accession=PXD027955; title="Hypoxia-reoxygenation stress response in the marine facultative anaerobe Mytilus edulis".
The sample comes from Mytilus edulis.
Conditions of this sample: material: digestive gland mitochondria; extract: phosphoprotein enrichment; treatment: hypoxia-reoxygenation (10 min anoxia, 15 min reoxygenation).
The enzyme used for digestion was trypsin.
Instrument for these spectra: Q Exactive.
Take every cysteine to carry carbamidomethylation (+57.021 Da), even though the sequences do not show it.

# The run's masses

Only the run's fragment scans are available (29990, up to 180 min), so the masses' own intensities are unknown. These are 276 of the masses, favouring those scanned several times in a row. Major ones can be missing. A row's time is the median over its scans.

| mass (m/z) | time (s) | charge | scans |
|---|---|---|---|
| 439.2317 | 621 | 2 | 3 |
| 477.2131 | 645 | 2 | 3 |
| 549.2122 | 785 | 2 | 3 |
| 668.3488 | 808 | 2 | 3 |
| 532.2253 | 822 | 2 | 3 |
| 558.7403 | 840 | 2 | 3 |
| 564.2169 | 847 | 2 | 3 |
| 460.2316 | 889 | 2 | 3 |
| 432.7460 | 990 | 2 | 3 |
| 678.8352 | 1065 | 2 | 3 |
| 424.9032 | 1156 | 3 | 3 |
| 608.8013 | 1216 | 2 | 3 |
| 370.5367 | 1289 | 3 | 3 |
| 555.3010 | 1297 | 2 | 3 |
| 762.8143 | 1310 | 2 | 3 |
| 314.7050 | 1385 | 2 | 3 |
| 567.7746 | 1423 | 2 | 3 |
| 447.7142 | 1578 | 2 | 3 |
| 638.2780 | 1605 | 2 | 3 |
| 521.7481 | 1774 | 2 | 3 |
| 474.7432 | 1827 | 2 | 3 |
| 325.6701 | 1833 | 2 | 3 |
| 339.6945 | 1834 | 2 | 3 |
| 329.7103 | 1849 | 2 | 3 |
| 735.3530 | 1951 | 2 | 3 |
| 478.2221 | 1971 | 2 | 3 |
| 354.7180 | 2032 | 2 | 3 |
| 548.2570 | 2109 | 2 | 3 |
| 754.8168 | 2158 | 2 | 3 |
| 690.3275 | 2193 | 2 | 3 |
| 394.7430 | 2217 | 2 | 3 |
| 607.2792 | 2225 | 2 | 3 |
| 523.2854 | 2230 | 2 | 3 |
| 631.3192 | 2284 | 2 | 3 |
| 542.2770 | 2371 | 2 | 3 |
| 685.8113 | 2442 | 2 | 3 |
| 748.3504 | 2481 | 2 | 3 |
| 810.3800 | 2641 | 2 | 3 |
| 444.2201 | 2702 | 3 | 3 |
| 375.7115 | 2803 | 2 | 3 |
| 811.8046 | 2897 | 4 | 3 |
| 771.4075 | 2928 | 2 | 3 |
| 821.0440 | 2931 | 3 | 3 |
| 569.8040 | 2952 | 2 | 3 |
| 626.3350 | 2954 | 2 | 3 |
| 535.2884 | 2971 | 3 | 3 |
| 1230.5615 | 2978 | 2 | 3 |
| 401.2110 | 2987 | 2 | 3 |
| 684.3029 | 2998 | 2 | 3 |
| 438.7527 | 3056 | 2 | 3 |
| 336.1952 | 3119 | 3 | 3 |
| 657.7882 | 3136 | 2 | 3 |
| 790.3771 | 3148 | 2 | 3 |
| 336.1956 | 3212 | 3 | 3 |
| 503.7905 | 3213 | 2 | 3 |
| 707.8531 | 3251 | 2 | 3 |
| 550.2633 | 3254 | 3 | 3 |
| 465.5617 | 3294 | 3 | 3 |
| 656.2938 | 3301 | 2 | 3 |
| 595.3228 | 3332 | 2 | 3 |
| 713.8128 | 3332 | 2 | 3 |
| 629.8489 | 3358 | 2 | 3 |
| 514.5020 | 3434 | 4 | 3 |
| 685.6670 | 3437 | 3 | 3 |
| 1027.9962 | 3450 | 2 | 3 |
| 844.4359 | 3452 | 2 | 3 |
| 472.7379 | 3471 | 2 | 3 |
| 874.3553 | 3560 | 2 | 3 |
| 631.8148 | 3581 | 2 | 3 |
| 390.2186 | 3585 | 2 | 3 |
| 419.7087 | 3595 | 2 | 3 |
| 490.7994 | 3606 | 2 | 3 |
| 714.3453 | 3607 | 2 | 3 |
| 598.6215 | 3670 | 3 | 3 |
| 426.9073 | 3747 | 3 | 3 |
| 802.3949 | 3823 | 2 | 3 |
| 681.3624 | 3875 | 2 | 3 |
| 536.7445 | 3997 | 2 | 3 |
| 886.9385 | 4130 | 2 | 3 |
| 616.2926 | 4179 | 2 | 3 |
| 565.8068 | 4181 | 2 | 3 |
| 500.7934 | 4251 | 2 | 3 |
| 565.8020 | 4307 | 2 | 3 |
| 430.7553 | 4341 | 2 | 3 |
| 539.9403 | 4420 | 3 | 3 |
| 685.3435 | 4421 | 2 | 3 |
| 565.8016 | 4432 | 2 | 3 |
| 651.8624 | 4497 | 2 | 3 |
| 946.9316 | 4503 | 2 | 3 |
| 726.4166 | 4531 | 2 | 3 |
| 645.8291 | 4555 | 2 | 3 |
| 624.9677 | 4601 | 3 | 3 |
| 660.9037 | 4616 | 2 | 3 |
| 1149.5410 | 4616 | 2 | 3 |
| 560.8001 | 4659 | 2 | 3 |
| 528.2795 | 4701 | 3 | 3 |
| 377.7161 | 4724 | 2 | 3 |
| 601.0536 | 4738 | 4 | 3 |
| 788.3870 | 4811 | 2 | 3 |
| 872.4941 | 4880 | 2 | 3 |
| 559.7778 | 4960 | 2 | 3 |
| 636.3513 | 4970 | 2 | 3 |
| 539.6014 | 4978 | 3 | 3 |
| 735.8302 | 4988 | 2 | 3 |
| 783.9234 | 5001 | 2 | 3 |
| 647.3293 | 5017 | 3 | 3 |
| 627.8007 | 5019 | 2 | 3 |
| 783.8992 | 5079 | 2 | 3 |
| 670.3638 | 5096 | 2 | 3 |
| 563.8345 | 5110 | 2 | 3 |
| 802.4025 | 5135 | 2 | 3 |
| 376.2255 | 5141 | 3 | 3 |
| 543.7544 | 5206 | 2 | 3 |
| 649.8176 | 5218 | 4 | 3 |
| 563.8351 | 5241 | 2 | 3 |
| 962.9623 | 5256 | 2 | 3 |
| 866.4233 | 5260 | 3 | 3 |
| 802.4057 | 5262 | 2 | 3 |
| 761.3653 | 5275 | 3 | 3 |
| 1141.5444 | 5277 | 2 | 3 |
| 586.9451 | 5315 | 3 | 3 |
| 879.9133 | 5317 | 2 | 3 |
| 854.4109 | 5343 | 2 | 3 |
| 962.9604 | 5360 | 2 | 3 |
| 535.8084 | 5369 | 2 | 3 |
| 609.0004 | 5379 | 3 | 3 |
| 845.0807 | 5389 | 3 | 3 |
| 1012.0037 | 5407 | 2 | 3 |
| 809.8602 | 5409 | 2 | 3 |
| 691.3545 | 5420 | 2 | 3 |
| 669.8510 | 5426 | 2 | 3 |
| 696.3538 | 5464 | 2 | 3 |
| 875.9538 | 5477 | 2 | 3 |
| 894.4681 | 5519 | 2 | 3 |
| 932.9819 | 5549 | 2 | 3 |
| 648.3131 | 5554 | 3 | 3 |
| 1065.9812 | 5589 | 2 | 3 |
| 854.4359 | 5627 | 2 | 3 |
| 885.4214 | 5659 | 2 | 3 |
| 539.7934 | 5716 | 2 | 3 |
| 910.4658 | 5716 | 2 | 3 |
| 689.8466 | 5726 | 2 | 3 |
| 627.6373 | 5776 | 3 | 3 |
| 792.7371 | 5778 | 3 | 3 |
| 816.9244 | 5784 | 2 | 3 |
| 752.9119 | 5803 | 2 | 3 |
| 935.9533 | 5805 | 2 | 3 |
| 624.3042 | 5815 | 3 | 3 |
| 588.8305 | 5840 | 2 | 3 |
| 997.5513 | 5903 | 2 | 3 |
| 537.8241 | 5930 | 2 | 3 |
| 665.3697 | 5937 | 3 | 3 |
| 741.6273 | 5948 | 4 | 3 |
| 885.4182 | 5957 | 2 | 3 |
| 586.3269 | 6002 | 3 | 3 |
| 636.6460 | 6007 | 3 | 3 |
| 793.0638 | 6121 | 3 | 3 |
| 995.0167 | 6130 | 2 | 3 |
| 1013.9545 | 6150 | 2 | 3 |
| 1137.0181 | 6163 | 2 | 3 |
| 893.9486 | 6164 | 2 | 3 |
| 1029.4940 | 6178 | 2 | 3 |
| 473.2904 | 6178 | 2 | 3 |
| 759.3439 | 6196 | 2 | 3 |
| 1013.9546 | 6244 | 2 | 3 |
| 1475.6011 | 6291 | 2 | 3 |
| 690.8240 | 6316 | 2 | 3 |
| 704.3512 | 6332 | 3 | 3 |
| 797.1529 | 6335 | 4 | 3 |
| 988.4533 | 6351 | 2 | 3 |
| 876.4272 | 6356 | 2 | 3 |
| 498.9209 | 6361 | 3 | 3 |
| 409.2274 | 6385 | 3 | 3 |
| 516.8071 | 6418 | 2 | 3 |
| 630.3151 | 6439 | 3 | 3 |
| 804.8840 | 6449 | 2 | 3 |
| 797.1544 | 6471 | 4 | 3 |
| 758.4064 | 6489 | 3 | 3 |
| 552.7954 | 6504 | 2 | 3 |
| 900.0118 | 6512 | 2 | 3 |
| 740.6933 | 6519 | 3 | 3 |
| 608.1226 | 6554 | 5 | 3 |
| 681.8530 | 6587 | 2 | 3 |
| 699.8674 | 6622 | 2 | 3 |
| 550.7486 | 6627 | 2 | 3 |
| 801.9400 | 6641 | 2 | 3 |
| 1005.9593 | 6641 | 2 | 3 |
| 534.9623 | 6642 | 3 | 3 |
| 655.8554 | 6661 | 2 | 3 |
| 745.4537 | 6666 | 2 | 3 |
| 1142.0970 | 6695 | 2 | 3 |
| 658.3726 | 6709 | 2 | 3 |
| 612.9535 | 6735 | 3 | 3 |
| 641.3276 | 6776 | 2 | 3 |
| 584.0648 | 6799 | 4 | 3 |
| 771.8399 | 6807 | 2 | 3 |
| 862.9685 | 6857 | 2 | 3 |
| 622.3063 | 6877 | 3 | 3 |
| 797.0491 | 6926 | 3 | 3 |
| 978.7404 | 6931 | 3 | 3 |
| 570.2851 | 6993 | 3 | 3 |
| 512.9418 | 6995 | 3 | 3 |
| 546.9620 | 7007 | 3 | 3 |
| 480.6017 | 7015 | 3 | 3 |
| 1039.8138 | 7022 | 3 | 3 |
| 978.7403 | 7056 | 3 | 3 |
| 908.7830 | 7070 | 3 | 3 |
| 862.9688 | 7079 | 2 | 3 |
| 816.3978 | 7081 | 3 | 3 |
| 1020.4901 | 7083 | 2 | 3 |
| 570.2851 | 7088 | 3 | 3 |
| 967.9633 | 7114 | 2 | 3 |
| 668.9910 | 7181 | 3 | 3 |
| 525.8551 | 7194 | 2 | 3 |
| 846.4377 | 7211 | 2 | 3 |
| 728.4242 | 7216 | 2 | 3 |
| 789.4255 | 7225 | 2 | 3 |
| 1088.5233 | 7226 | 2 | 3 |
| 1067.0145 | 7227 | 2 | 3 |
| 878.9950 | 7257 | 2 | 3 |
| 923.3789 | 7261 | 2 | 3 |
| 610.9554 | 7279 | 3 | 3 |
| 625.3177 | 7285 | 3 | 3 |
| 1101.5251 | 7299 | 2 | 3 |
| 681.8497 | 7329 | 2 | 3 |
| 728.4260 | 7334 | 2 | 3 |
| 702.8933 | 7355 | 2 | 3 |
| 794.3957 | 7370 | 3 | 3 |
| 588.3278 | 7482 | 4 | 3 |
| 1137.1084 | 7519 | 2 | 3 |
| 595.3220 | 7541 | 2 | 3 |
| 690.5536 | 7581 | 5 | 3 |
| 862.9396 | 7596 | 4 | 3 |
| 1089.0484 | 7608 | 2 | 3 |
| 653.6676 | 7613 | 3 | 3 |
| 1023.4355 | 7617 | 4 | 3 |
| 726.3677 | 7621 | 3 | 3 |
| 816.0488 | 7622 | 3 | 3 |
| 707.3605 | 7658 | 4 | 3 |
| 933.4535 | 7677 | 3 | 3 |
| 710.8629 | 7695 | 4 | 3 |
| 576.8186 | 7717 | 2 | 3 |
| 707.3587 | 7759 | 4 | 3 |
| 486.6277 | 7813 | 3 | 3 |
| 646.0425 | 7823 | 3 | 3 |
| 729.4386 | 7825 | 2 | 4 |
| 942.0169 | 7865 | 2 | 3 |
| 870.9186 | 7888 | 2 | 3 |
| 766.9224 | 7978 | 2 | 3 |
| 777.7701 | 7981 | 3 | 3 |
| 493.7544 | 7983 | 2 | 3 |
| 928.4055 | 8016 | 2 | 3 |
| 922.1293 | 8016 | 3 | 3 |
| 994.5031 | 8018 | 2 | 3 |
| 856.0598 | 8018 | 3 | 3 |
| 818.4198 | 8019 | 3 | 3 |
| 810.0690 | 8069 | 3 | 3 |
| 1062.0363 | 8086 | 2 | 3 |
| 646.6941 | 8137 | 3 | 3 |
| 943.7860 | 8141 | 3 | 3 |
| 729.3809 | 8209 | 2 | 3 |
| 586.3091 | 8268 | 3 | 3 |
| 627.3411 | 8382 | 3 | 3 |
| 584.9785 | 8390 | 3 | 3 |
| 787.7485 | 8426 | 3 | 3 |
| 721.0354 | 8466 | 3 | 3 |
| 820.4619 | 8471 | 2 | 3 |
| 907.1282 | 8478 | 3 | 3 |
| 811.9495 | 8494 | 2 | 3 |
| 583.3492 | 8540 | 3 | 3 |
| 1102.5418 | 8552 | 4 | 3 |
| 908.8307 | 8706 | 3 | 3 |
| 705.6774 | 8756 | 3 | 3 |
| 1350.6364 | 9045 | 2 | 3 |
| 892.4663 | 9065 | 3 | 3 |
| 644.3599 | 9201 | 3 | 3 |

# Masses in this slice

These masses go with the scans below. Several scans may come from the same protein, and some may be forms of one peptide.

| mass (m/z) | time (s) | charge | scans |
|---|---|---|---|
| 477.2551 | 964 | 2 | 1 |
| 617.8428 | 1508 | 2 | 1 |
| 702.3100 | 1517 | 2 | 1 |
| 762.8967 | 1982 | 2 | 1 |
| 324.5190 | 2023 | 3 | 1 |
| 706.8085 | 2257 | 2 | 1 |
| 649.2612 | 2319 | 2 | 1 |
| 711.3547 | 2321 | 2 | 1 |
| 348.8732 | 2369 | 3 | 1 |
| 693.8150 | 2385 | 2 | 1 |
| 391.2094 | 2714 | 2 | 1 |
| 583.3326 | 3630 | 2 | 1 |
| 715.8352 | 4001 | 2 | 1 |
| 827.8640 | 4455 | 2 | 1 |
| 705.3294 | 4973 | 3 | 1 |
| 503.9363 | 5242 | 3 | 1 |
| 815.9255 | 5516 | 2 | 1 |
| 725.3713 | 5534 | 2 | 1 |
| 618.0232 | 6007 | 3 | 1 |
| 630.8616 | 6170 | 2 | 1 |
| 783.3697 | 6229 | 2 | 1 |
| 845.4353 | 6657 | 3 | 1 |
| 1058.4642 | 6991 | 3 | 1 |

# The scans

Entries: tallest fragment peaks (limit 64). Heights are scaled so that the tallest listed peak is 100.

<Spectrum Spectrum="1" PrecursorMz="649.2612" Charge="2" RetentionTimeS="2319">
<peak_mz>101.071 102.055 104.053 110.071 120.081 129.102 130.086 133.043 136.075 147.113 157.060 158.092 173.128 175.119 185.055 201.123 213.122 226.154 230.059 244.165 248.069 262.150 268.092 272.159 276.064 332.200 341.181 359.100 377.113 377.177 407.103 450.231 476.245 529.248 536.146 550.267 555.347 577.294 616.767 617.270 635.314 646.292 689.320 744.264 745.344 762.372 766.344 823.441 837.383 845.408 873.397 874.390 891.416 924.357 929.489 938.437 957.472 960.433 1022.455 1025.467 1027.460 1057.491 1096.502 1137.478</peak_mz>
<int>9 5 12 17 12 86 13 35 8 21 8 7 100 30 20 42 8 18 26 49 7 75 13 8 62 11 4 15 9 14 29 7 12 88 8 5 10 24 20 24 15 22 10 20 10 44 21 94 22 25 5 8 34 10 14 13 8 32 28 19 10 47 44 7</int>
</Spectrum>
Proposed peptide: CDMENATVDSR
Certainty: 0.99
Protein: Ras-related protein Rab (MEDL_841, A0A8S3PUJ6)
Fragment ions: 102.06 is imm(E) | 104.05 is imm(M) | 133.04 is a1 | 158.09 is y1-NH3 | 175.12 is y1 | 248.07 is a2 | 262.15 is y2 | 272.16 is int(ATV) | 276.06 is b2 | 377.18 is y3 | 407.10 is b3 | 476.25 is y4 | 536.15 is b4 | 577.29 is y5 | 745.34 is y7-NH3 | 762.37 is y7 | 873.40 is y8-H2O | 874.39 is y8-NH3 | 891.42 is y8 | 1022.46 is y9 | 1137.48 is y10

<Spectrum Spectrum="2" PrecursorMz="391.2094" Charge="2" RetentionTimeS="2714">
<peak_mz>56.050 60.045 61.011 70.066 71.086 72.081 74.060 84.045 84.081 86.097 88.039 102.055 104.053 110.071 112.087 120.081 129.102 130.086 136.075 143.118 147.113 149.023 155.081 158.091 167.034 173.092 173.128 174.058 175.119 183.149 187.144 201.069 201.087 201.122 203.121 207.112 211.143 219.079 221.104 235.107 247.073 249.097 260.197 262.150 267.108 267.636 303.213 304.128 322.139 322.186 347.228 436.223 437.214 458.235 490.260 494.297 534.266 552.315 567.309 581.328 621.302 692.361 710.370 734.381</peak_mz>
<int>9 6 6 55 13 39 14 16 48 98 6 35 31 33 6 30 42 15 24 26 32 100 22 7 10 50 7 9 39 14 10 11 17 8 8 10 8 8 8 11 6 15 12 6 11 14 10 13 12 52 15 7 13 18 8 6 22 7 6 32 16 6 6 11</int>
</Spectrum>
Proposed peptide: AESFSLK
Certainty: 0.98
Protein: Peroxisomal trans-2-enoyl-CoA reductase (MEDL_38886, A0A8S3T5D4)
Fragment ions: 60.05 is imm(S) | 84.05 is imm(E-H2O) | 84.08 is imm(K-NH3) | 86.10 is imm(L/I) | 102.06 is imm(E) | 120.08 is imm(F) | 129.10 is y1-H2O | 130.09 is y1-NH3 | 147.11 is y1 | 173.09 is a2 | 201.09 is b2 | 260.20 is y2 | 304.13 is int(SFS-H2O) | 322.14 is int(SFS) | 347.23 is y3 | 494.30 is y4 | 581.33 is y5 | 692.36 is y6-H2O | 710.37 is y6

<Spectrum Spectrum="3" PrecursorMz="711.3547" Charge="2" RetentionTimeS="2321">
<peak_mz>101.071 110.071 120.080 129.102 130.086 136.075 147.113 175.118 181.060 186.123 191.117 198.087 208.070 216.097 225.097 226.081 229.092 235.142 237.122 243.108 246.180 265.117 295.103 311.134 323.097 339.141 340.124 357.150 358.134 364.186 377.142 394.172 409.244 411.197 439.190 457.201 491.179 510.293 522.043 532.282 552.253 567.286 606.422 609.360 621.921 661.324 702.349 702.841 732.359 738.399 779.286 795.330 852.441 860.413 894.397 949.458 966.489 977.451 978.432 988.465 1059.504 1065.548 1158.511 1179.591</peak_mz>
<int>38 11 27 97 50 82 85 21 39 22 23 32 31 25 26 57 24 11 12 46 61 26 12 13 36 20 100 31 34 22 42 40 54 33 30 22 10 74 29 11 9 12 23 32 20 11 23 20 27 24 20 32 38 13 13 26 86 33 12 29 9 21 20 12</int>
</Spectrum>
Proposed peptide: QNNVNNEVTYVK
Certainty: 0.99
Protein: FAD-dependent oxidoreductase domain-containing protein 1 (MEDL_65694, A0A8S3V7X6)
Fragment ions: 101.07 is a1 | 129.10 is y1-H2O | 130.09 is y1-NH3 | 136.08 is imm(Y) | 147.11 is y1 | 225.10 is b2-H2O | 226.08 is b2-NH3 | 229.09 is int(NN) | 237.12 is int(TY-CO) | 243.11 is b2 | 246.18 is y2 | 265.12 is int(TY) | 339.14 is b3-H2O | 340.12 is b3-NH3 | 357.15 is b3 | 358.13 is int(NNE) | 364.19 is int(VTY) | 409.24 is y3 | 439.19 is b4-NH3 | 457.20 is int(VNNE) | 510.29 is y4 | 552.25 is b5-H2O | 609.36 is y5 | 702.35 is p-H2O++ | 702.84 is p-NH3++ | 738.40 is y6 | 795.33 is b7-H2O | 852.44 is y7 | 894.40 is b8-H2O | 949.46 is y8-NH3 | 966.49 is y8 | 1065.55 is y9 | 1158.51 is b10-H2O | 1179.59 is y10

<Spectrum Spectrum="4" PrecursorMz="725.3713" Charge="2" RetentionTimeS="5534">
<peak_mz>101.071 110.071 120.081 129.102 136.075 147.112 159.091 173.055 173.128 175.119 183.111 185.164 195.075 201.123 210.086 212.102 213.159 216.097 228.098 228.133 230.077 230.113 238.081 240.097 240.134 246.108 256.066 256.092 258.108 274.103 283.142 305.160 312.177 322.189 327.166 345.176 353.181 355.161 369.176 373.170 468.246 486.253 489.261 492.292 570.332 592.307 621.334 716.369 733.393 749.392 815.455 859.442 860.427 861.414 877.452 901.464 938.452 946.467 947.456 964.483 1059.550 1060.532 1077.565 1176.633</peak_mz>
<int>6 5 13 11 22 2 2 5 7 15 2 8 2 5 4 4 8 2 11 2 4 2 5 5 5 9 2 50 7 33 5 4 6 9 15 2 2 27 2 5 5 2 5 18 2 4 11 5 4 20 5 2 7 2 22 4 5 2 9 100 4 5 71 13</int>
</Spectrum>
Proposed peptide: DGTVLSQQEGIFR
Certainty: 0.99
Protein: Phosphatidylinositol-3-phosphatase SAC1 (MEDL_58254, A0A8S3UIQ5)
Fragment ions: 101.07 is imm(Q) | 120.08 is imm(F) | 173.06 is b2 | 173.13 is int(TV-CO) | 175.12 is y1 | 183.11 is int(TV-H2O) | 185.16 is int(VL-CO) | 201.12 is int(TV) | 213.16 is int(VL) | 216.10 is int(SQ) | 230.11 is int(QE-CO) | 240.10 is int(QE-H2O) | 246.11 is a3 | 256.09 is b3-H2O | 258.11 is int(QE) | 274.10 is b3 | 305.16 is y2-NH3 | 322.19 is y2 | 345.18 is a4 | 355.16 is b4-H2O | 373.17 is b4 | 468.25 is b5-H2O | 486.25 is b5 | 492.29 is y4 | 621.33 is y5 | 716.37 is p-H2O++ | 749.39 is y6 | 859.44 is y7-H2O | 860.43 is y7-NH3 | 877.45 is y7 | 946.47 is y8-H2O | 947.46 is y8-NH3 | 964.48 is y8 | 1059.55 is y9-H2O | 1060.53 is y9-NH3 | 1077.57 is y9 | 1176.63 is y10

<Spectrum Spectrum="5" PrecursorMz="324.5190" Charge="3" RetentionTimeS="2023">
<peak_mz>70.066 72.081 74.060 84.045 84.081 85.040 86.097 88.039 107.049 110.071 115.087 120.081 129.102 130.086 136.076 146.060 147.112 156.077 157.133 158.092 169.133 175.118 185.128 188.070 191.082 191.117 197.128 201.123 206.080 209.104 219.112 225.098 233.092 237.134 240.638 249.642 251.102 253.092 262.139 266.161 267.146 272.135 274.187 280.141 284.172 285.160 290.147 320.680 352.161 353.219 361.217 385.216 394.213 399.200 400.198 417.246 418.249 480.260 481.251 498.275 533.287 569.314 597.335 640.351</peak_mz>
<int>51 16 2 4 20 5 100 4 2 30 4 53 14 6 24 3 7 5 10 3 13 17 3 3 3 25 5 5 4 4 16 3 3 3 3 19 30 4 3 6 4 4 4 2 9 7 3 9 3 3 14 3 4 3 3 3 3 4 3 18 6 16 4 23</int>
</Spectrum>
Proposed peptide: LAFAAHSVR
Certainty: 0.99
Protein: Uncharacterized protein (MEDL_37402, A0A8S3SRC3)
Fragment ions: 72.08 is imm(V) | 86.10 is imm(L/I) | 110.07 is imm(H) | 120.08 is imm(F) | 157.13 is a2 | 158.09 is y1-NH3 | 175.12 is y1 | 185.13 is b2 | 191.12 is int(AF-CO) | 209.10 is int(AH) | 219.11 is int(AF) | 225.10 is int(HS) | 240.64 is y4-H2O++ | 249.64 is y4++ | 274.19 is y2 | 280.14 is int(AAH) | 285.16 is y5++ | 290.15 is int(AFA) | 320.68 is y6++ | 361.22 is y3 | 394.21 is y7++ | 481.25 is y4-NH3 | 498.28 is y4 | 569.31 is y5 | 640.35 is y6

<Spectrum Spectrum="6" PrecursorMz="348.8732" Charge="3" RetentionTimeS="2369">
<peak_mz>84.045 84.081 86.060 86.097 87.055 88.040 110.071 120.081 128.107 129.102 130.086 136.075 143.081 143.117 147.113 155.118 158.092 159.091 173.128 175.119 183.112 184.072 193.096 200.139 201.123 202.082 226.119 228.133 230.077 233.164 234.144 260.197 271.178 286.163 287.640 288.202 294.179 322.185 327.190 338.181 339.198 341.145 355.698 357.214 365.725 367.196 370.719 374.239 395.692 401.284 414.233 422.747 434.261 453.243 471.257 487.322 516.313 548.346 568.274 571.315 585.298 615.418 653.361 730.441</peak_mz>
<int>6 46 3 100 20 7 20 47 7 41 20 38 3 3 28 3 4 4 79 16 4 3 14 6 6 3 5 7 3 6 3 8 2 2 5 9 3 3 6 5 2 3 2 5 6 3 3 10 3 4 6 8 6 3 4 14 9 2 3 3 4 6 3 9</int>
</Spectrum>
Proposed peptide: SLNDKINIK
Certainty: 0.99
Protein: SRGAP (MEDL_34424, A0A8S3SW40)
Fragment ions: 84.08 is imm(K-NH3) | 86.10 is imm(L/I) | 87.06 is imm(N) | 88.04 is imm(D) | 129.10 is y1-H2O | 130.09 is y1-NH3 | 147.11 is y1 | 173.13 is a2 | 183.11 is b2-H2O | 200.14 is int(LN-CO) | 201.12 is b2 | 202.08 is int(ND-CO) | 228.13 is int(LN) | 230.08 is int(ND) | 260.20 is y2 | 357.21 is y3-NH3 | 365.73 is y6++ | 374.24 is y3 | 414.23 is y7-NH3++ | 422.75 is y7++ | 471.26 is int(LNDK) | 487.32 is y4 | 615.42 is y5 | 653.36 is b6-H2O | 730.44 is y6

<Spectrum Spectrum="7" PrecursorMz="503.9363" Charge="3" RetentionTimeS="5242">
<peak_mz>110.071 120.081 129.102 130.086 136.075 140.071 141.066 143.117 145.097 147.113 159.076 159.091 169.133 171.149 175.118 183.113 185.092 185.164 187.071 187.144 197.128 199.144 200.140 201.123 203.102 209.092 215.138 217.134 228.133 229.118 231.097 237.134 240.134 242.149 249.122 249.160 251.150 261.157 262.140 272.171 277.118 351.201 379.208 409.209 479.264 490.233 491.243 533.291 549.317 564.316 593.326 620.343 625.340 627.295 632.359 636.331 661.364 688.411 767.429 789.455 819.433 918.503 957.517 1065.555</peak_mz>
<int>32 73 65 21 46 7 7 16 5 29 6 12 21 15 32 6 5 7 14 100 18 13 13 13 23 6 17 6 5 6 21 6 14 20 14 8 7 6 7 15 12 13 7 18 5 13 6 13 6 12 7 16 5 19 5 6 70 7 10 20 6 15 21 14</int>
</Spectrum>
Proposed peptide: TITEFEKPLFER
Certainty: 0.99
Protein: DNAH (MEDL_68508, A0A8S3VRF9)
Fragment ions: 120.08 is imm(F) | 175.12 is y1 | 187.14 is a2 | 197.13 is b2-H2O | 215.14 is b2 | 533.29 is y8++ | 564.32 is y4 | 661.36 is y5 | 789.46 is y6 | 918.50 is y7 | 1065.56 is y8

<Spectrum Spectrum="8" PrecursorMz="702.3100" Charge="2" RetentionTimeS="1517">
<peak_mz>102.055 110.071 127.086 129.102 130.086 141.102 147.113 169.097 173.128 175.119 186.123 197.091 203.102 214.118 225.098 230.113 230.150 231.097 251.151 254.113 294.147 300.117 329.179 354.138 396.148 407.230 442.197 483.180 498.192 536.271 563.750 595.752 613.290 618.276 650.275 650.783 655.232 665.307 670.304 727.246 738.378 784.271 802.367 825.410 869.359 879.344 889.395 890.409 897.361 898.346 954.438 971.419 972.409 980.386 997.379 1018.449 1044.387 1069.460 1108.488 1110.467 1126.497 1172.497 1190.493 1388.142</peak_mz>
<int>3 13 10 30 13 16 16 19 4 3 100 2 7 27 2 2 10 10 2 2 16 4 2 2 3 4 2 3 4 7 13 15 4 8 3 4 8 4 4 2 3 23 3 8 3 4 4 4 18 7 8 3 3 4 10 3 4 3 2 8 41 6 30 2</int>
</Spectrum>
Proposed peptide: NVGDESHEEIM[Oxidation]K
Certainty: 0.99
Protein: SRGAP (MEDL_34424, A0A8S3SW40)
Fragment ions: 102.06 is imm(E) | 110.07 is imm(H) | 129.10 is y1-H2O | 130.09 is y1-NH3 | 147.11 is y1 | 186.12 is a2 | 197.09 is b2-NH3 | 214.12 is b2 | 225.10 is int(SH) | 230.15 is y2-CH4SO | 254.11 is b3-NH3 | 294.15 is y2 | 354.14 is int(ESH) | 396.15 is int(HEE) | 407.23 is y3 | 483.18 is int(ESHE) | 536.27 is y4 | 563.75 is y10-CH4SO++ | 595.75 is y10++ | 665.31 is y5 | 670.30 is p-CH4SO++ | 738.38 is y6-CH4SO | 802.37 is y6 | 825.41 is y7-CH4SO | 889.40 is y7 | 997.38 is b9 | 1018.45 is y8 | 1110.47 is b10 | 1126.50 is y10-CH4SO | 1172.50 is y10-H2O | 1190.49 is y10

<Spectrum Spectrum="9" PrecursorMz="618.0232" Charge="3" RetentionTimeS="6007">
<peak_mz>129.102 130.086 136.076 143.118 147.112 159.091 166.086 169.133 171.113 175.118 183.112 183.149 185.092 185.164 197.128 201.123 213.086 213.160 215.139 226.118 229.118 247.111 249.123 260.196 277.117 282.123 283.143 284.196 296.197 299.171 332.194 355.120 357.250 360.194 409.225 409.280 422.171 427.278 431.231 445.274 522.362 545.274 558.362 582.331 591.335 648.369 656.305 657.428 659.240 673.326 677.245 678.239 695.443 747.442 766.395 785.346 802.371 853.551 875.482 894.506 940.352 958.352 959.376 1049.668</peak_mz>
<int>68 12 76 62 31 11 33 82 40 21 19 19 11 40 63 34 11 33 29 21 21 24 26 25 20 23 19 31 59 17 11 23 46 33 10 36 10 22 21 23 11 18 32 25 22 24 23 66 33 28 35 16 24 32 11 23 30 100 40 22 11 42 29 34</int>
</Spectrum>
Proposed peptide: VM[Oxidation]LANQEPVPVVLLANK picked at isotope +1
Certainty: 0.99
Protein: Ras-related protein Rab (MEDL_841, A0A8S3PUJ6)
Fragment ions: 129.10 is y1-H2O | 130.09 is y1-NH3 | 147.11 is y1 | 183.11 is b2-CH4SO | 247.11 is b2 | 296.20 is b3-CH4SO | 299.17 is int(LAN) | 332.19 is y3 | 360.19 is b3 | 409.28 is int(PVVL) | 427.28 is y8++ | 431.23 is b4 | 445.27 is y4 | 522.36 is int(PVVLL) | 545.27 is b5 | 558.36 is y5 | 656.31 is b6-NH3 | 657.43 is y6 | 673.33 is b6 | 785.35 is b7-NH3 | 802.37 is b7 | 853.55 is y8 | 1049.67 is y10

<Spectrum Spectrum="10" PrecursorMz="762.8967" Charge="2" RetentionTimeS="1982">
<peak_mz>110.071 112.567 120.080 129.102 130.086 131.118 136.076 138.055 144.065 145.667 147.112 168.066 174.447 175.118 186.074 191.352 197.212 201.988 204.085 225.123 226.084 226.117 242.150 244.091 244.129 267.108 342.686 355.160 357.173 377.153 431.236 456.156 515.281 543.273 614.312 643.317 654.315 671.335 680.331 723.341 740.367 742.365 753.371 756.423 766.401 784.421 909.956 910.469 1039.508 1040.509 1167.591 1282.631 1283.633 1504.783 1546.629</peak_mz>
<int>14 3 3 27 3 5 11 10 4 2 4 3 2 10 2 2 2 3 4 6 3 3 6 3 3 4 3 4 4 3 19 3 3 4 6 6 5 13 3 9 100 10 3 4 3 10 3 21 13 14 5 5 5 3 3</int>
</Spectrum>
Proposed peptide: unidentified

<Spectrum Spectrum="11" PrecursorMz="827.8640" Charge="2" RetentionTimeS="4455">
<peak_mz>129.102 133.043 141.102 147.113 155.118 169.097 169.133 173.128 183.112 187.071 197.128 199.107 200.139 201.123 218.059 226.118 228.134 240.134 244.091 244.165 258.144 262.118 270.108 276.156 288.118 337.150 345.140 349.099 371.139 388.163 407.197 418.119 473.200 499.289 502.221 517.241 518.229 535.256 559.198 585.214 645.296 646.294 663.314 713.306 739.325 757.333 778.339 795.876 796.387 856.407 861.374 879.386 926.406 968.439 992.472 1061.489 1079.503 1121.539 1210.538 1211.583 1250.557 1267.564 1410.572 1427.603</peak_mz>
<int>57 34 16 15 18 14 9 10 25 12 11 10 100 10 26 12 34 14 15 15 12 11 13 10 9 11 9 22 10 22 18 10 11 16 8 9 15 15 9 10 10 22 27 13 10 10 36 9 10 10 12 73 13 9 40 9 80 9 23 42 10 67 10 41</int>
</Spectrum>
Proposed peptide: not identified

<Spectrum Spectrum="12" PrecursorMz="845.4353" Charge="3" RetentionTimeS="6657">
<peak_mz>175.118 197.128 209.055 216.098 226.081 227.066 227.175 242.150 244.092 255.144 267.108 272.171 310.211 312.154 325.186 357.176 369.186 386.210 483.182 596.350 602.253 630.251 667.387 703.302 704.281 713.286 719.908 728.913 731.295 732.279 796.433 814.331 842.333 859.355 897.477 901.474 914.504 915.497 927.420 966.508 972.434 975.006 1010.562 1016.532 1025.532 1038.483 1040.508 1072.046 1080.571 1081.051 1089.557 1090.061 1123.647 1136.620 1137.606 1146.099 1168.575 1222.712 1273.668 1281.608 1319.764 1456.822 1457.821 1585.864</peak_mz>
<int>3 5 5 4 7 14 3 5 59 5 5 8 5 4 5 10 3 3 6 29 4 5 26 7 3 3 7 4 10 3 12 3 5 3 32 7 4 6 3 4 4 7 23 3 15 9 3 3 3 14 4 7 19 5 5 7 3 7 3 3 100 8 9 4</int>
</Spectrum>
Proposed peptide: DQLQTFSEEHPVLLTEAPLNPR
Certainty: 0.99
Protein: ACTR1 (MEDL_5321, A0A8S3Q404)
Fragment ions: 175.12 is y1 | 197.13 is int(PV) | 216.10 is a2 | 226.08 is b2-H2O | 227.07 is b2-NH3 | 227.18 is int(LL) | 242.15 is int(QL) | 244.09 is b2 | 255.14 is y2-NH3 | 267.11 is int(EH) | 272.17 is y2 | 310.21 is int(PVL) | 325.19 is int(PLN) | 357.18 is b3 | 369.19 is y3-NH3 | 386.21 is y3 | 483.18 is int(SEEH) | 596.35 is y5 | 667.39 is y6 | 719.91 is y13-H2O++ | 728.91 is y13++ | 796.43 is y7 | 897.48 is y8 | 901.47 is y16++ | 975.01 is y17++ | 1010.56 is y9 | 1016.53 is y18-H2O++ | 1025.53 is y18++ | 1081.05 is y19-NH3++ | 1089.56 is y19++ | 1090.06 is y19++ iso1 | 1123.65 is y10 | 1146.10 is y20++ | 1222.71 is y11 | 1319.76 is y12 | 1456.82 is y13 | 1457.82 is y13 iso1 | 1585.86 is y14

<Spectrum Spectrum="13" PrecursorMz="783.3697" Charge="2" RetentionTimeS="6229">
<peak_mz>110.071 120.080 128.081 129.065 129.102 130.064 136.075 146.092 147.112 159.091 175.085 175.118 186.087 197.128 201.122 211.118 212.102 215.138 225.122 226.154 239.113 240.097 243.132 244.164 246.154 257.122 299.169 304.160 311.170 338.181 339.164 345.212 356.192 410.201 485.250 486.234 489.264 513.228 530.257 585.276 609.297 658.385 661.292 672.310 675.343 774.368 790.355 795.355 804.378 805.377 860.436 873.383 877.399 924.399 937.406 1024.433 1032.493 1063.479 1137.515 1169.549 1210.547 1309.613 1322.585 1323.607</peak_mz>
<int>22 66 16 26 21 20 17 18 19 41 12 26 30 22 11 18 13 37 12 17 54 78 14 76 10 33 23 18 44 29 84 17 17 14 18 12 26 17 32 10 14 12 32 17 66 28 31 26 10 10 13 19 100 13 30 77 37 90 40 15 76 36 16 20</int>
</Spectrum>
Proposed peptide: QQVFWSDWGSTPK
Certainty: 0.99
Protein: SRCR domain-containing protein (MEDL_61349, A0A8S3UZ69)
Fragment ions: 120.08 is imm(F) | 129.10 is y1-H2O | 147.11 is y1 | 159.09 is imm(W) | 226.15 is y2-H2O | 239.11 is b2-H2O | 240.10 is b2-NH3 | 244.16 is y2 | 257.12 is b2 | 339.16 is b3-NH3 | 345.21 is y3 | 356.19 is b3 | 485.25 is b4-H2O | 486.23 is b4-NH3 | 489.26 is y5 | 672.31 is b5-NH3 | 675.34 is y6 | 774.37 is p-H2O++ | 873.38 is b7-H2O | 877.40 is y8 | 1063.48 is y9 | 1210.55 is y10 | 1309.61 is y11 | 1322.59 is b11

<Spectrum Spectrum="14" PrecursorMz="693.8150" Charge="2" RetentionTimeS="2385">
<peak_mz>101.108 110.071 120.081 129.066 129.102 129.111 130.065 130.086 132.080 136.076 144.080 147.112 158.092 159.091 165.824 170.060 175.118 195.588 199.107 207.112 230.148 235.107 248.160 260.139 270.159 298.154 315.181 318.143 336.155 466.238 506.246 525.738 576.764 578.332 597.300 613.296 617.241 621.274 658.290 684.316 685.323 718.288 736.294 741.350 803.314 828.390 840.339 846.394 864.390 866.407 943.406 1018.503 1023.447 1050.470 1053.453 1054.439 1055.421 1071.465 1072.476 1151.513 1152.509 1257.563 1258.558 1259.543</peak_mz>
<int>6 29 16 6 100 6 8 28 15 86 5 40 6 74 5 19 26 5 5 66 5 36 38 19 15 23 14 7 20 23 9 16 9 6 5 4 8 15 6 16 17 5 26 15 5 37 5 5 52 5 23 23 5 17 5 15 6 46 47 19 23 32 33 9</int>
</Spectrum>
Proposed peptide: AYTWKDDEETK picked at isotope +1
Certainty: 0.99
Protein: Peroxisomal trans-2-enoyl-CoA reductase (MEDL_38886, A0A8S3T5D4)
Fragment ions: 101.11 is imm(K) | 129.10 is y1-H2O | 130.09 is y1-NH3 | 136.08 is imm(Y) | 147.11 is y1 | 159.09 is imm(W) | 207.11 is a2 | 230.15 is y2-H2O | 235.11 is b2 | 248.16 is y2 | 315.18 is int(WK) | 318.14 is b3-H2O | 336.16 is b3 | 506.25 is y4 | 525.74 is y8++ | 621.27 is y5 | 684.32 is p-H2O++ | 718.29 is y6-H2O | 736.29 is y6 | 846.39 is y7-H2O | 864.39 is y7 | 1050.47 is y8 | 1151.51 is y9 | 1152.51 is y9 iso1

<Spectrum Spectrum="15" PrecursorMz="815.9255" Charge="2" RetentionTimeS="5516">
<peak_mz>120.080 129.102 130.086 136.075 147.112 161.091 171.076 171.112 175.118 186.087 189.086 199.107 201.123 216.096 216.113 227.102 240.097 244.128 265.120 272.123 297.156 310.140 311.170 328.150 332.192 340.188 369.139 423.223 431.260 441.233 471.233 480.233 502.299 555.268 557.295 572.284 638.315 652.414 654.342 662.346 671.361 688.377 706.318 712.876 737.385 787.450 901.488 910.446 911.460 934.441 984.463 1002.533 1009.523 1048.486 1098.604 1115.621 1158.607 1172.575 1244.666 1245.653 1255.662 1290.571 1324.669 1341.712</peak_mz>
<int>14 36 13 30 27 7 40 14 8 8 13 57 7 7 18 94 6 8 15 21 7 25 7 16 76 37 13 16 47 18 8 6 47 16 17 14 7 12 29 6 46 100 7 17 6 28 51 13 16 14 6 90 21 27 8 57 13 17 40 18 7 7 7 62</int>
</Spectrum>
Proposed peptide: TSTPELTNVWAVGQK
Certainty: 0.99
Protein: COPS8 (MEDL_57254, A0A8S3UR33)
Fragment ions: 129.10 is y1-H2O | 130.09 is y1-NH3 | 147.11 is y1 | 161.09 is a2 | 171.08 is b2-H2O | 171.11 is int(AV) | 186.09 is int(GQ) | 189.09 is b2 | 199.11 is int(TP) | 216.10 is int(TN) | 227.10 is int(PE) | 272.12 is b3-H2O | 310.14 is int(TPE-H2O) | 328.15 is int(TPE) | 332.19 is y3 | 340.19 is int(PEL) | 431.26 is y4 | 441.23 is int(TPEL) | 471.23 is int(NVWA) | 502.30 is y5 | 654.34 is int(PELTNV) | 671.36 is y12++ | 688.38 is y6 | 712.88 is y13-H2O++ | 787.45 is y7 | 901.49 is y8 | 1002.53 is y9 | 1098.60 is y10-NH3 | 1115.62 is y10 | 1244.67 is y11 | 1341.71 is y12

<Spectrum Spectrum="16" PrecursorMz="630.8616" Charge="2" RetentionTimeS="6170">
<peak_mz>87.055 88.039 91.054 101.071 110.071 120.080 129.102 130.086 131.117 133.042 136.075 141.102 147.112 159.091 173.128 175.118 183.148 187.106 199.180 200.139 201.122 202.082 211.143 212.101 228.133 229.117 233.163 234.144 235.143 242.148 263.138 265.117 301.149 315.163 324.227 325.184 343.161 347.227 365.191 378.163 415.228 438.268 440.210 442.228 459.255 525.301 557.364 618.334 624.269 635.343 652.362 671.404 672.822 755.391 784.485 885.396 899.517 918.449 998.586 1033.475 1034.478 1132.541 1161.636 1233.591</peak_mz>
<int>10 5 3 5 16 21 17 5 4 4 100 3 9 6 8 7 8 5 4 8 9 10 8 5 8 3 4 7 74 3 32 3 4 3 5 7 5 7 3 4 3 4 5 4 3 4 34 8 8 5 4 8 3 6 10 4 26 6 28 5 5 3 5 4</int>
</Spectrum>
Proposed peptide: VYVDLNPLLSK
Certainty: 0.99
Protein: C2 domain-containing protein 5 (MEDL_38146, A0A8S3T101)
Fragment ions: 87.06 is imm(N) | 88.04 is imm(D) | 129.10 is y1-H2O | 130.09 is y1-NH3 | 136.08 is imm(Y) | 147.11 is y1 | 173.13 is int(LS-CO) | 183.15 is int(PL-CO) | 200.14 is int(LN-CO) | 201.12 is int(LS) | 211.14 is int(PL) | 212.10 is int(NP) | 228.13 is int(LN) | 229.12 is int(DL) | 234.14 is y2 | 235.14 is a2 | 263.14 is b2 | 324.23 is int(PLL) | 325.18 is int(LNP) | 343.16 is int(DLN) | 347.23 is y3 | 378.16 is int(YVD) | 438.27 is int(LNPL) | 440.21 is int(DLNP) | 442.23 is int(VDLN) | 557.36 is y5 | 671.40 is y6 | 784.49 is y7 | 899.52 is y8 | 998.59 is y9 | 1161.64 is y10

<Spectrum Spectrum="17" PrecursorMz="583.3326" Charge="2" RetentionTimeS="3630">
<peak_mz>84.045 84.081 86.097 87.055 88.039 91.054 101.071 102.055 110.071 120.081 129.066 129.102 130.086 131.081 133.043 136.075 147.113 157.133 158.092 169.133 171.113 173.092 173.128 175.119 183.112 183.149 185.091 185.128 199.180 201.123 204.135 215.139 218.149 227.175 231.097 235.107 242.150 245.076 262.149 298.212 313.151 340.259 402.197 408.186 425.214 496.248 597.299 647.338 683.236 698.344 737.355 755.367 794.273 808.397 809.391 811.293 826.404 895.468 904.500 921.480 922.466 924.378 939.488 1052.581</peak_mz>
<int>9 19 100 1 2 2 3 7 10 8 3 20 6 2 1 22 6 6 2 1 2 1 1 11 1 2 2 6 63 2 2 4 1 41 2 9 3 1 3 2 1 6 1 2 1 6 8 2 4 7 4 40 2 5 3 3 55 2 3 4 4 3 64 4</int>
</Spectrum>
Proposed peptide: IIIAGTTAYSR
Certainty: 0.99
Protein: Serine hydroxymethyltransferase (MEDL_22890, A0A8S3RQZ8)
Fragment ions: 86.10 is imm(L/I) | 101.07 is int(AG-CO) | 129.07 is int(AG) | 136.08 is imm(Y) | 157.13 is int(IA-CO) | 158.09 is y1-NH3 | 173.09 is int(TA) | 175.12 is y1 | 185.13 is int(IA) | 199.18 is a2 | 227.18 is b2 | 235.11 is int(AY) | 242.15 is int(IAG) | 262.15 is y2 | 298.21 is int(IIA) | 340.26 is b3 | 408.19 is y3-NH3 | 425.21 is y3 | 496.25 is y4 | 597.30 is y5 | 698.34 is y6 | 737.36 is y7-H2O | 755.37 is y7 | 808.40 is y8-H2O | 826.40 is y8 | 921.48 is y9-H2O | 922.47 is y9-NH3 | 939.49 is y9 | 1052.58 is y10

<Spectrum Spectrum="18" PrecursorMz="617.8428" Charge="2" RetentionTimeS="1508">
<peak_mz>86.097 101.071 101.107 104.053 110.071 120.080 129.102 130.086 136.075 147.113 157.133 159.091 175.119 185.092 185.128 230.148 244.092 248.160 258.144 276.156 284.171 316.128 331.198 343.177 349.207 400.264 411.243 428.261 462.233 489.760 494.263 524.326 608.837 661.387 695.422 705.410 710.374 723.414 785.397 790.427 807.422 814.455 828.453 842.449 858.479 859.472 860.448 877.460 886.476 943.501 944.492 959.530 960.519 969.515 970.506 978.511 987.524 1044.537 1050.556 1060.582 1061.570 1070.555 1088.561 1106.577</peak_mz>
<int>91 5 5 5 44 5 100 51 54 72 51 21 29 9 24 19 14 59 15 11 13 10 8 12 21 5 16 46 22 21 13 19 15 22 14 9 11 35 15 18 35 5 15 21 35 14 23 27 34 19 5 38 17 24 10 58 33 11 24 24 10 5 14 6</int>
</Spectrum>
Proposed peptide: ALSRPPTYTTK
Certainty: 0.99
Protein: Eukaryotic translation initiation factor 5 (MEDL_11671, A0A8S3QMP5)
Fragment ions: 86.10 is imm(L/I) | 101.11 is imm(K) | 129.10 is y1-H2O | 130.09 is y1-NH3 | 136.08 is imm(Y) | 147.11 is y1 | 157.13 is a2 | 185.13 is b2 | 230.15 is y2-H2O | 248.16 is y2 | 331.20 is y3-H2O | 349.21 is y3 | 400.26 is a4 | 428.26 is b4 | 494.26 is b9++ | 608.84 is p-H2O++ | 695.42 is a7 | 710.37 is y6 | 723.41 is b7 | 807.42 is y7 | 858.48 is a8 | 886.48 is b8 | 959.53 is a9 | 969.52 is b9-H2O | 970.51 is b9-NH3 | 987.52 is b9 | 1050.56 is y9 | 1070.56 is b10-H2O
Probably co-isolated: SGITSEHLHVR (2+), giving 175.12 is y1 | 258.14 is b3 | 411.24 is y3 | 524.33 is y4 | 661.39 is y5 | 790.43 is y6 | 877.46 is y7 | 978.51 is y8

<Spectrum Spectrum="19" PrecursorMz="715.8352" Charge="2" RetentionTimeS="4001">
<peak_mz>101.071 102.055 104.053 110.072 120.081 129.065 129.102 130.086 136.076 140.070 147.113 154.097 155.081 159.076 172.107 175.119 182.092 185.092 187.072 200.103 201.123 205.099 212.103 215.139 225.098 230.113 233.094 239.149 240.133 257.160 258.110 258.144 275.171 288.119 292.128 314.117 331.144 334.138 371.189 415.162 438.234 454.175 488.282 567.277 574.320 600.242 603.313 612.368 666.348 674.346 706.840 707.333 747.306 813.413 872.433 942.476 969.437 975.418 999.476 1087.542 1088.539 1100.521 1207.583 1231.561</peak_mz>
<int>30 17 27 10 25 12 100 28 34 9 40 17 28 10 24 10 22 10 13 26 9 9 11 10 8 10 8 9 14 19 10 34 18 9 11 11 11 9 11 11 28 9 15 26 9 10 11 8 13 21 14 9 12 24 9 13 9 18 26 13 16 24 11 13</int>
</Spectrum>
Proposed peptide: QAMTGEFVEYQK
Certainty: 0.99
Protein: Serine hydroxymethyltransferase (MEDL_22890, A0A8S3RQZ8)
Fragment ions: 101.07 is a1 | 102.06 is imm(E) | 104.05 is imm(M) | 120.08 is imm(F) | 129.10 is y1-H2O | 130.09 is y1-NH3 | 136.08 is imm(Y) | 147.11 is y1 | 159.08 is int(TG) | 172.11 is a2 | 182.09 is b2-H2O | 187.07 is int(GE) | 200.10 is b2 | 205.10 is int(MT-CO) | 233.09 is int(MT) | 257.16 is y2-H2O | 258.14 is y2-NH3 | 275.17 is y2 | 288.12 is int(TGE) | 292.13 is int(YQ) | 314.12 is b3-NH3 | 331.14 is b3 | 334.14 is int(GEF) | 415.16 is b4-NH3 | 438.23 is y3 | 567.28 is y4 | 600.24 is b6-H2O | 666.35 is y5 | 747.31 is b7-H2O | 813.41 is y6 | 975.42 is b9-H2O | 999.48 is y8 | 1100.52 is y9 | 1231.56 is y10
Probably co-isolated: QTLGENIADNGGLK (2+), giving 230.11 is b2 | 488.28 is y5 | 603.31 is y6 | 674.35 is y7 | 1087.54 is y11

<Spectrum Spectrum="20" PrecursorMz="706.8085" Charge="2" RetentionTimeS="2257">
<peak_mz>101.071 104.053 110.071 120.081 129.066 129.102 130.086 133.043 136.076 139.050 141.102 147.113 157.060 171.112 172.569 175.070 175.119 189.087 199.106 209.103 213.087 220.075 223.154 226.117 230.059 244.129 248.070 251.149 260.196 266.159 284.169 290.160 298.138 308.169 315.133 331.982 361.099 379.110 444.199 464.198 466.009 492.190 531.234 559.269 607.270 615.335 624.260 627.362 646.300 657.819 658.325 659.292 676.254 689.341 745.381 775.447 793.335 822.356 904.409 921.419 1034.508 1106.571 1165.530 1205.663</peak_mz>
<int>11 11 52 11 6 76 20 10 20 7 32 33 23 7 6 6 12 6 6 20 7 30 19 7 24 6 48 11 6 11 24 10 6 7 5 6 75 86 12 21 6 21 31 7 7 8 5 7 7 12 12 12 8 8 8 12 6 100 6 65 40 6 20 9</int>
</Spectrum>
Proposed peptide: CSMLVYQSCHK
Certainty: 0.99
Protein: SRGAP (MEDL_34424, A0A8S3SW40)
Fragment ions: 101.07 is imm(Q) | 104.05 is imm(M) | 110.07 is imm(H) | 129.10 is y1-H2O | 130.09 is y1-NH3 | 133.04 is a1 | 136.08 is imm(Y) | 147.11 is y1 | 220.08 is a2 | 230.06 is b2-H2O | 248.07 is b2 | 266.16 is y2-H2O | 284.17 is y2 | 361.10 is b3-H2O | 379.11 is b3 | 444.20 is y3 | 464.20 is a4 | 492.19 is b4 | 531.23 is y4 | 659.29 is y5 | 822.36 is y6 | 921.42 is y7 | 1034.51 is y8

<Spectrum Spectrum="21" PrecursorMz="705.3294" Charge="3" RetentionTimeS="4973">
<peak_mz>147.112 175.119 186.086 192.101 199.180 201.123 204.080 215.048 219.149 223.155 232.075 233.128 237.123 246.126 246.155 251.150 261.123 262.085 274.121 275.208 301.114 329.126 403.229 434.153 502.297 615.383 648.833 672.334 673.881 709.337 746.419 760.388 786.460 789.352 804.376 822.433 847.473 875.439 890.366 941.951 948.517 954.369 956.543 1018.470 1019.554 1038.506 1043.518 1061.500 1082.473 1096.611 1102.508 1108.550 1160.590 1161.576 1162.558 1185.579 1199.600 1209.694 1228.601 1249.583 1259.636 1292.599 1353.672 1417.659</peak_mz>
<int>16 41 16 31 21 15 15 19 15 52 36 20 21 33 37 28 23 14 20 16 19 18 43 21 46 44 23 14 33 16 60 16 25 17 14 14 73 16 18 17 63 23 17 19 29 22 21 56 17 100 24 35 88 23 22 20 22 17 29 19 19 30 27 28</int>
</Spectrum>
Proposed peptide: ACYLSLNPLKEESM[Oxidation]EGEK
Certainty: 0.90
Protein: ACTR1 (MEDL_5321, A0A8S3Q404)
Fragment ions: 147.11 is y1 | 204.08 is a2 | 232.08 is b2 | 890.37 is y8-CH4SO | 941.95 is y16++ | 954.37 is y8 | 1018.47 is y9-CH4SO | 1082.47 is y9 | 1228.60 is y11-CH4SO | 1292.60 is y11
Probably co-isolated: AGGDCTTMLVLDR (2+), giving 175.12 is y1 | 186.09 is b3 | 301.11 is b4 | 403.23 is y3 | 502.30 is y4 | 615.38 is y5 | 746.42 is y6 | 847.47 is y7 | 948.52 is y8 | 1108.55 is y9

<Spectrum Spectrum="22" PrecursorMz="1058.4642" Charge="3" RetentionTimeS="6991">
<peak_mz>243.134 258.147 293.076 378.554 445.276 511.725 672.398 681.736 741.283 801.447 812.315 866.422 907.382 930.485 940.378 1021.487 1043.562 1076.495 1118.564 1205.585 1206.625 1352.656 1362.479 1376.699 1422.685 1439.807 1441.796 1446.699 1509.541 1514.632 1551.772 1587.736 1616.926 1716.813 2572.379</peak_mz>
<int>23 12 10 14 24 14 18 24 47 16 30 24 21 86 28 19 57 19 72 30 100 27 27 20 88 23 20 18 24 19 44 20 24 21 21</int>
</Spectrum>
Proposed peptide: TADSHNDAQM[Oxidation]CDFLESEYLEEQVNAIK
Certainty: 0.99
Protein: Ferritin (MEDL_24772, A0A8S3RV75)
Fragment ions: 243.13 is int(LE) | 445.28 is y4 | 672.40 is y6 | 681.74 is b12++ | 741.28 is b7 | 801.45 is y7 | 812.32 is b8 | 930.49 is y8 | 940.38 is b9 | 1043.56 is y9 | 1206.63 is y10 | 1362.48 is b12 | 1422.69 is y12 | 1509.54 is b13 | 1551.77 is y13

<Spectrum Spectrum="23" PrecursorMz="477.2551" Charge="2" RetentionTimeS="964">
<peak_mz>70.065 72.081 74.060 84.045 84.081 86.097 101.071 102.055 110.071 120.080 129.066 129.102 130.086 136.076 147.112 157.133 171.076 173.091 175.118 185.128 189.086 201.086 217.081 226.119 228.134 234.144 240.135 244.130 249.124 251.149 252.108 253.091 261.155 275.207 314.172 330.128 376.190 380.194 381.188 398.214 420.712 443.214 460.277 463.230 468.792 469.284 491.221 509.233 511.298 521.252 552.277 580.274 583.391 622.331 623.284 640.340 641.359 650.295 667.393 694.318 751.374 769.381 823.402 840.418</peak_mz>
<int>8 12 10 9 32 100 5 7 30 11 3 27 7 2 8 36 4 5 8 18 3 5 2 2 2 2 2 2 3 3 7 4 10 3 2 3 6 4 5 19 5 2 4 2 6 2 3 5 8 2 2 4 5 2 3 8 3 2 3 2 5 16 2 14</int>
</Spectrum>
Proposed peptide: LAEEIHNK
Certainty: 0.99
Protein: Eukaryotic translation initiation factor 5 (MEDL_11671, A0A8S3QMP5)
Fragment ions: 84.05 is imm(E-H2O) | 84.08 is imm(K-NH3) | 86.10 is imm(L/I) | 102.06 is imm(E) | 110.07 is imm(H) | 129.10 is y1-H2O | 130.09 is y1-NH3 | 147.11 is y1 | 157.13 is a2 | 173.09 is int(AE-CO) | 185.13 is b2 | 201.09 is int(AE) | 244.13 is y2-NH3 | 251.15 is int(IH) | 252.11 is int(HN) | 261.16 is y2 | 314.17 is b3 | 330.13 is int(AEE) | 376.19 is y6-H2O++ | 380.19 is int(EIH) | 381.19 is y3-NH3 | 398.21 is y3 | 420.71 is y7++ | 443.21 is b4 | 509.23 is int(EEIH) | 511.30 is y4 | 622.33 is y5-H2O | 640.34 is y5 | 751.37 is y6-H2O | 769.38 is y6 | 840.42 is y7

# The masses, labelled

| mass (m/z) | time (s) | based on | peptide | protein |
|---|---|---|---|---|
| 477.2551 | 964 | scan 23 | LAEEIHNK | Eukaryotic translation initiation factor 5 (A0A8S3QMP5) |
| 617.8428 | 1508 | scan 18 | ALSRPPTYTTK | Eukaryotic translation initiation factor 5 (A0A8S3QMP5) |
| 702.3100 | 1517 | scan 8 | NVGDESHEEIM[Oxidation]K | SRGAP (A0A8S3SW40) |
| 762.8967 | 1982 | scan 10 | no label | - |
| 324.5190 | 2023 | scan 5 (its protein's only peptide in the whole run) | LAFAAHSVR | Uncharacterized protein (A0A8S3SRC3) (rests on one peptide) |
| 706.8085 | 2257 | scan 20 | CSMLVYQSCHK | SRGAP (A0A8S3SW40) |
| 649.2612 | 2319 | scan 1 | CDMENATVDSR | Ras-related protein Rab (A0A8S3PUJ6) |
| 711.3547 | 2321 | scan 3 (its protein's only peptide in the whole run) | QNNVNNEVTYVK | FAD-dependent oxidoreductase domain-containing protein 1 (A0A8S3V7X6) (rests on one peptide) |
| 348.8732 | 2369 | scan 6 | SLNDKINIK | SRGAP (A0A8S3SW40) |
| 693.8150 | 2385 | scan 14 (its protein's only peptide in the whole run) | AYTWKDDEETK picked at isotope +1 | Peroxisomal trans-2-enoyl-CoA reductase (A0A8S3T5D4) (rests on one peptide) |
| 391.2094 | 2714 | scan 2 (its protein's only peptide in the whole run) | AESFSLK | Peroxisomal trans-2-enoyl-CoA reductase (A0A8S3T5D4) (rests on one peptide) |
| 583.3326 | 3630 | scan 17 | IIIAGTTAYSR | Serine hydroxymethyltransferase (A0A8S3RQZ8) |
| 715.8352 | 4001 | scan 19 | QAMTGEFVEYQK | Serine hydroxymethyltransferase (A0A8S3RQZ8) |
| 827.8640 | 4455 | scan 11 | no label | - |
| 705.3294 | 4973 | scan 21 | ACYLSLNPLKEESM[Oxidation]EGEK | ACTR1 (A0A8S3Q404) |
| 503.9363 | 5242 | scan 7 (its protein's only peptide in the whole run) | TITEFEKPLFER | DNAH (A0A8S3VRF9) (rests on one peptide) |
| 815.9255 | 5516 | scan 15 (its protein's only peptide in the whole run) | TSTPELTNVWAVGQK | COPS8 (A0A8S3UR33) (rests on one peptide) |
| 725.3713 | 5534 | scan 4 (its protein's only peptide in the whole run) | DGTVLSQQEGIFR | Phosphatidylinositol-3-phosphatase SAC1 (A0A8S3UIQ5) (rests on one peptide) |
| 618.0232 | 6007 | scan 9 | VM[Oxidation]LANQEPVPVVLLANK picked at isotope +1 | Ras-related protein Rab (A0A8S3PUJ6) |
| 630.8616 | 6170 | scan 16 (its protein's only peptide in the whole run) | VYVDLNPLLSK | C2 domain-containing protein 5 (A0A8S3T101) (rests on one peptide) |
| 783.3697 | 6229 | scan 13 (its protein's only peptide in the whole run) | QQVFWSDWGSTPK | SRCR domain-containing protein (A0A8S3UZ69) (rests on one peptide) |
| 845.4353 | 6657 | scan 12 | DQLQTFSEEHPVLLTEAPLNPR | ACTR1 (A0A8S3Q404) |
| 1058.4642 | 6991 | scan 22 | TADSHNDAQM[Oxidation]CDFLESEYLEEQVNAIK | Ferritin (A0A8S3RV75) |

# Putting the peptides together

- Scans 1 and 9: 2 peptides of Ras-related protein Rab (MEDL_841, A0A8S3PUJ6). These scans cover residues 114-141 of its 220 residues.
- Scans 2 and 14: 2 peptides of Peroxisomal trans-2-enoyl-CoA reductase (MEDL_38886, A0A8S3T5D4). These scans cover residues 69-75 and 269-279 of its 282 residues.
- Scans 6, 8 and 20: 3 peptides of SRGAP (MEDL_34424, A0A8S3SW40). These scans cover residues 127-138, 253-263 and 360-368 of its 396 residues.
- Scans 12 and 21: 2 peptides of ACTR1 (MEDL_5321, A0A8S3Q404). These scans cover residues 98-119 and 222-239 of its 372 residues.
- Scans 17 and 19: 2 peptides of Serine hydroxymethyltransferase (MEDL_22890, A0A8S3RQZ8). These scans cover residues 201-211 and 321-332 of its 484 residues.
- Scans 18 and 23: 2 peptides of Eukaryotic translation initiation factor 5 (MEDL_11671, A0A8S3QMP5). These scans cover residues 49-59 and 374-381 of its 440 residues.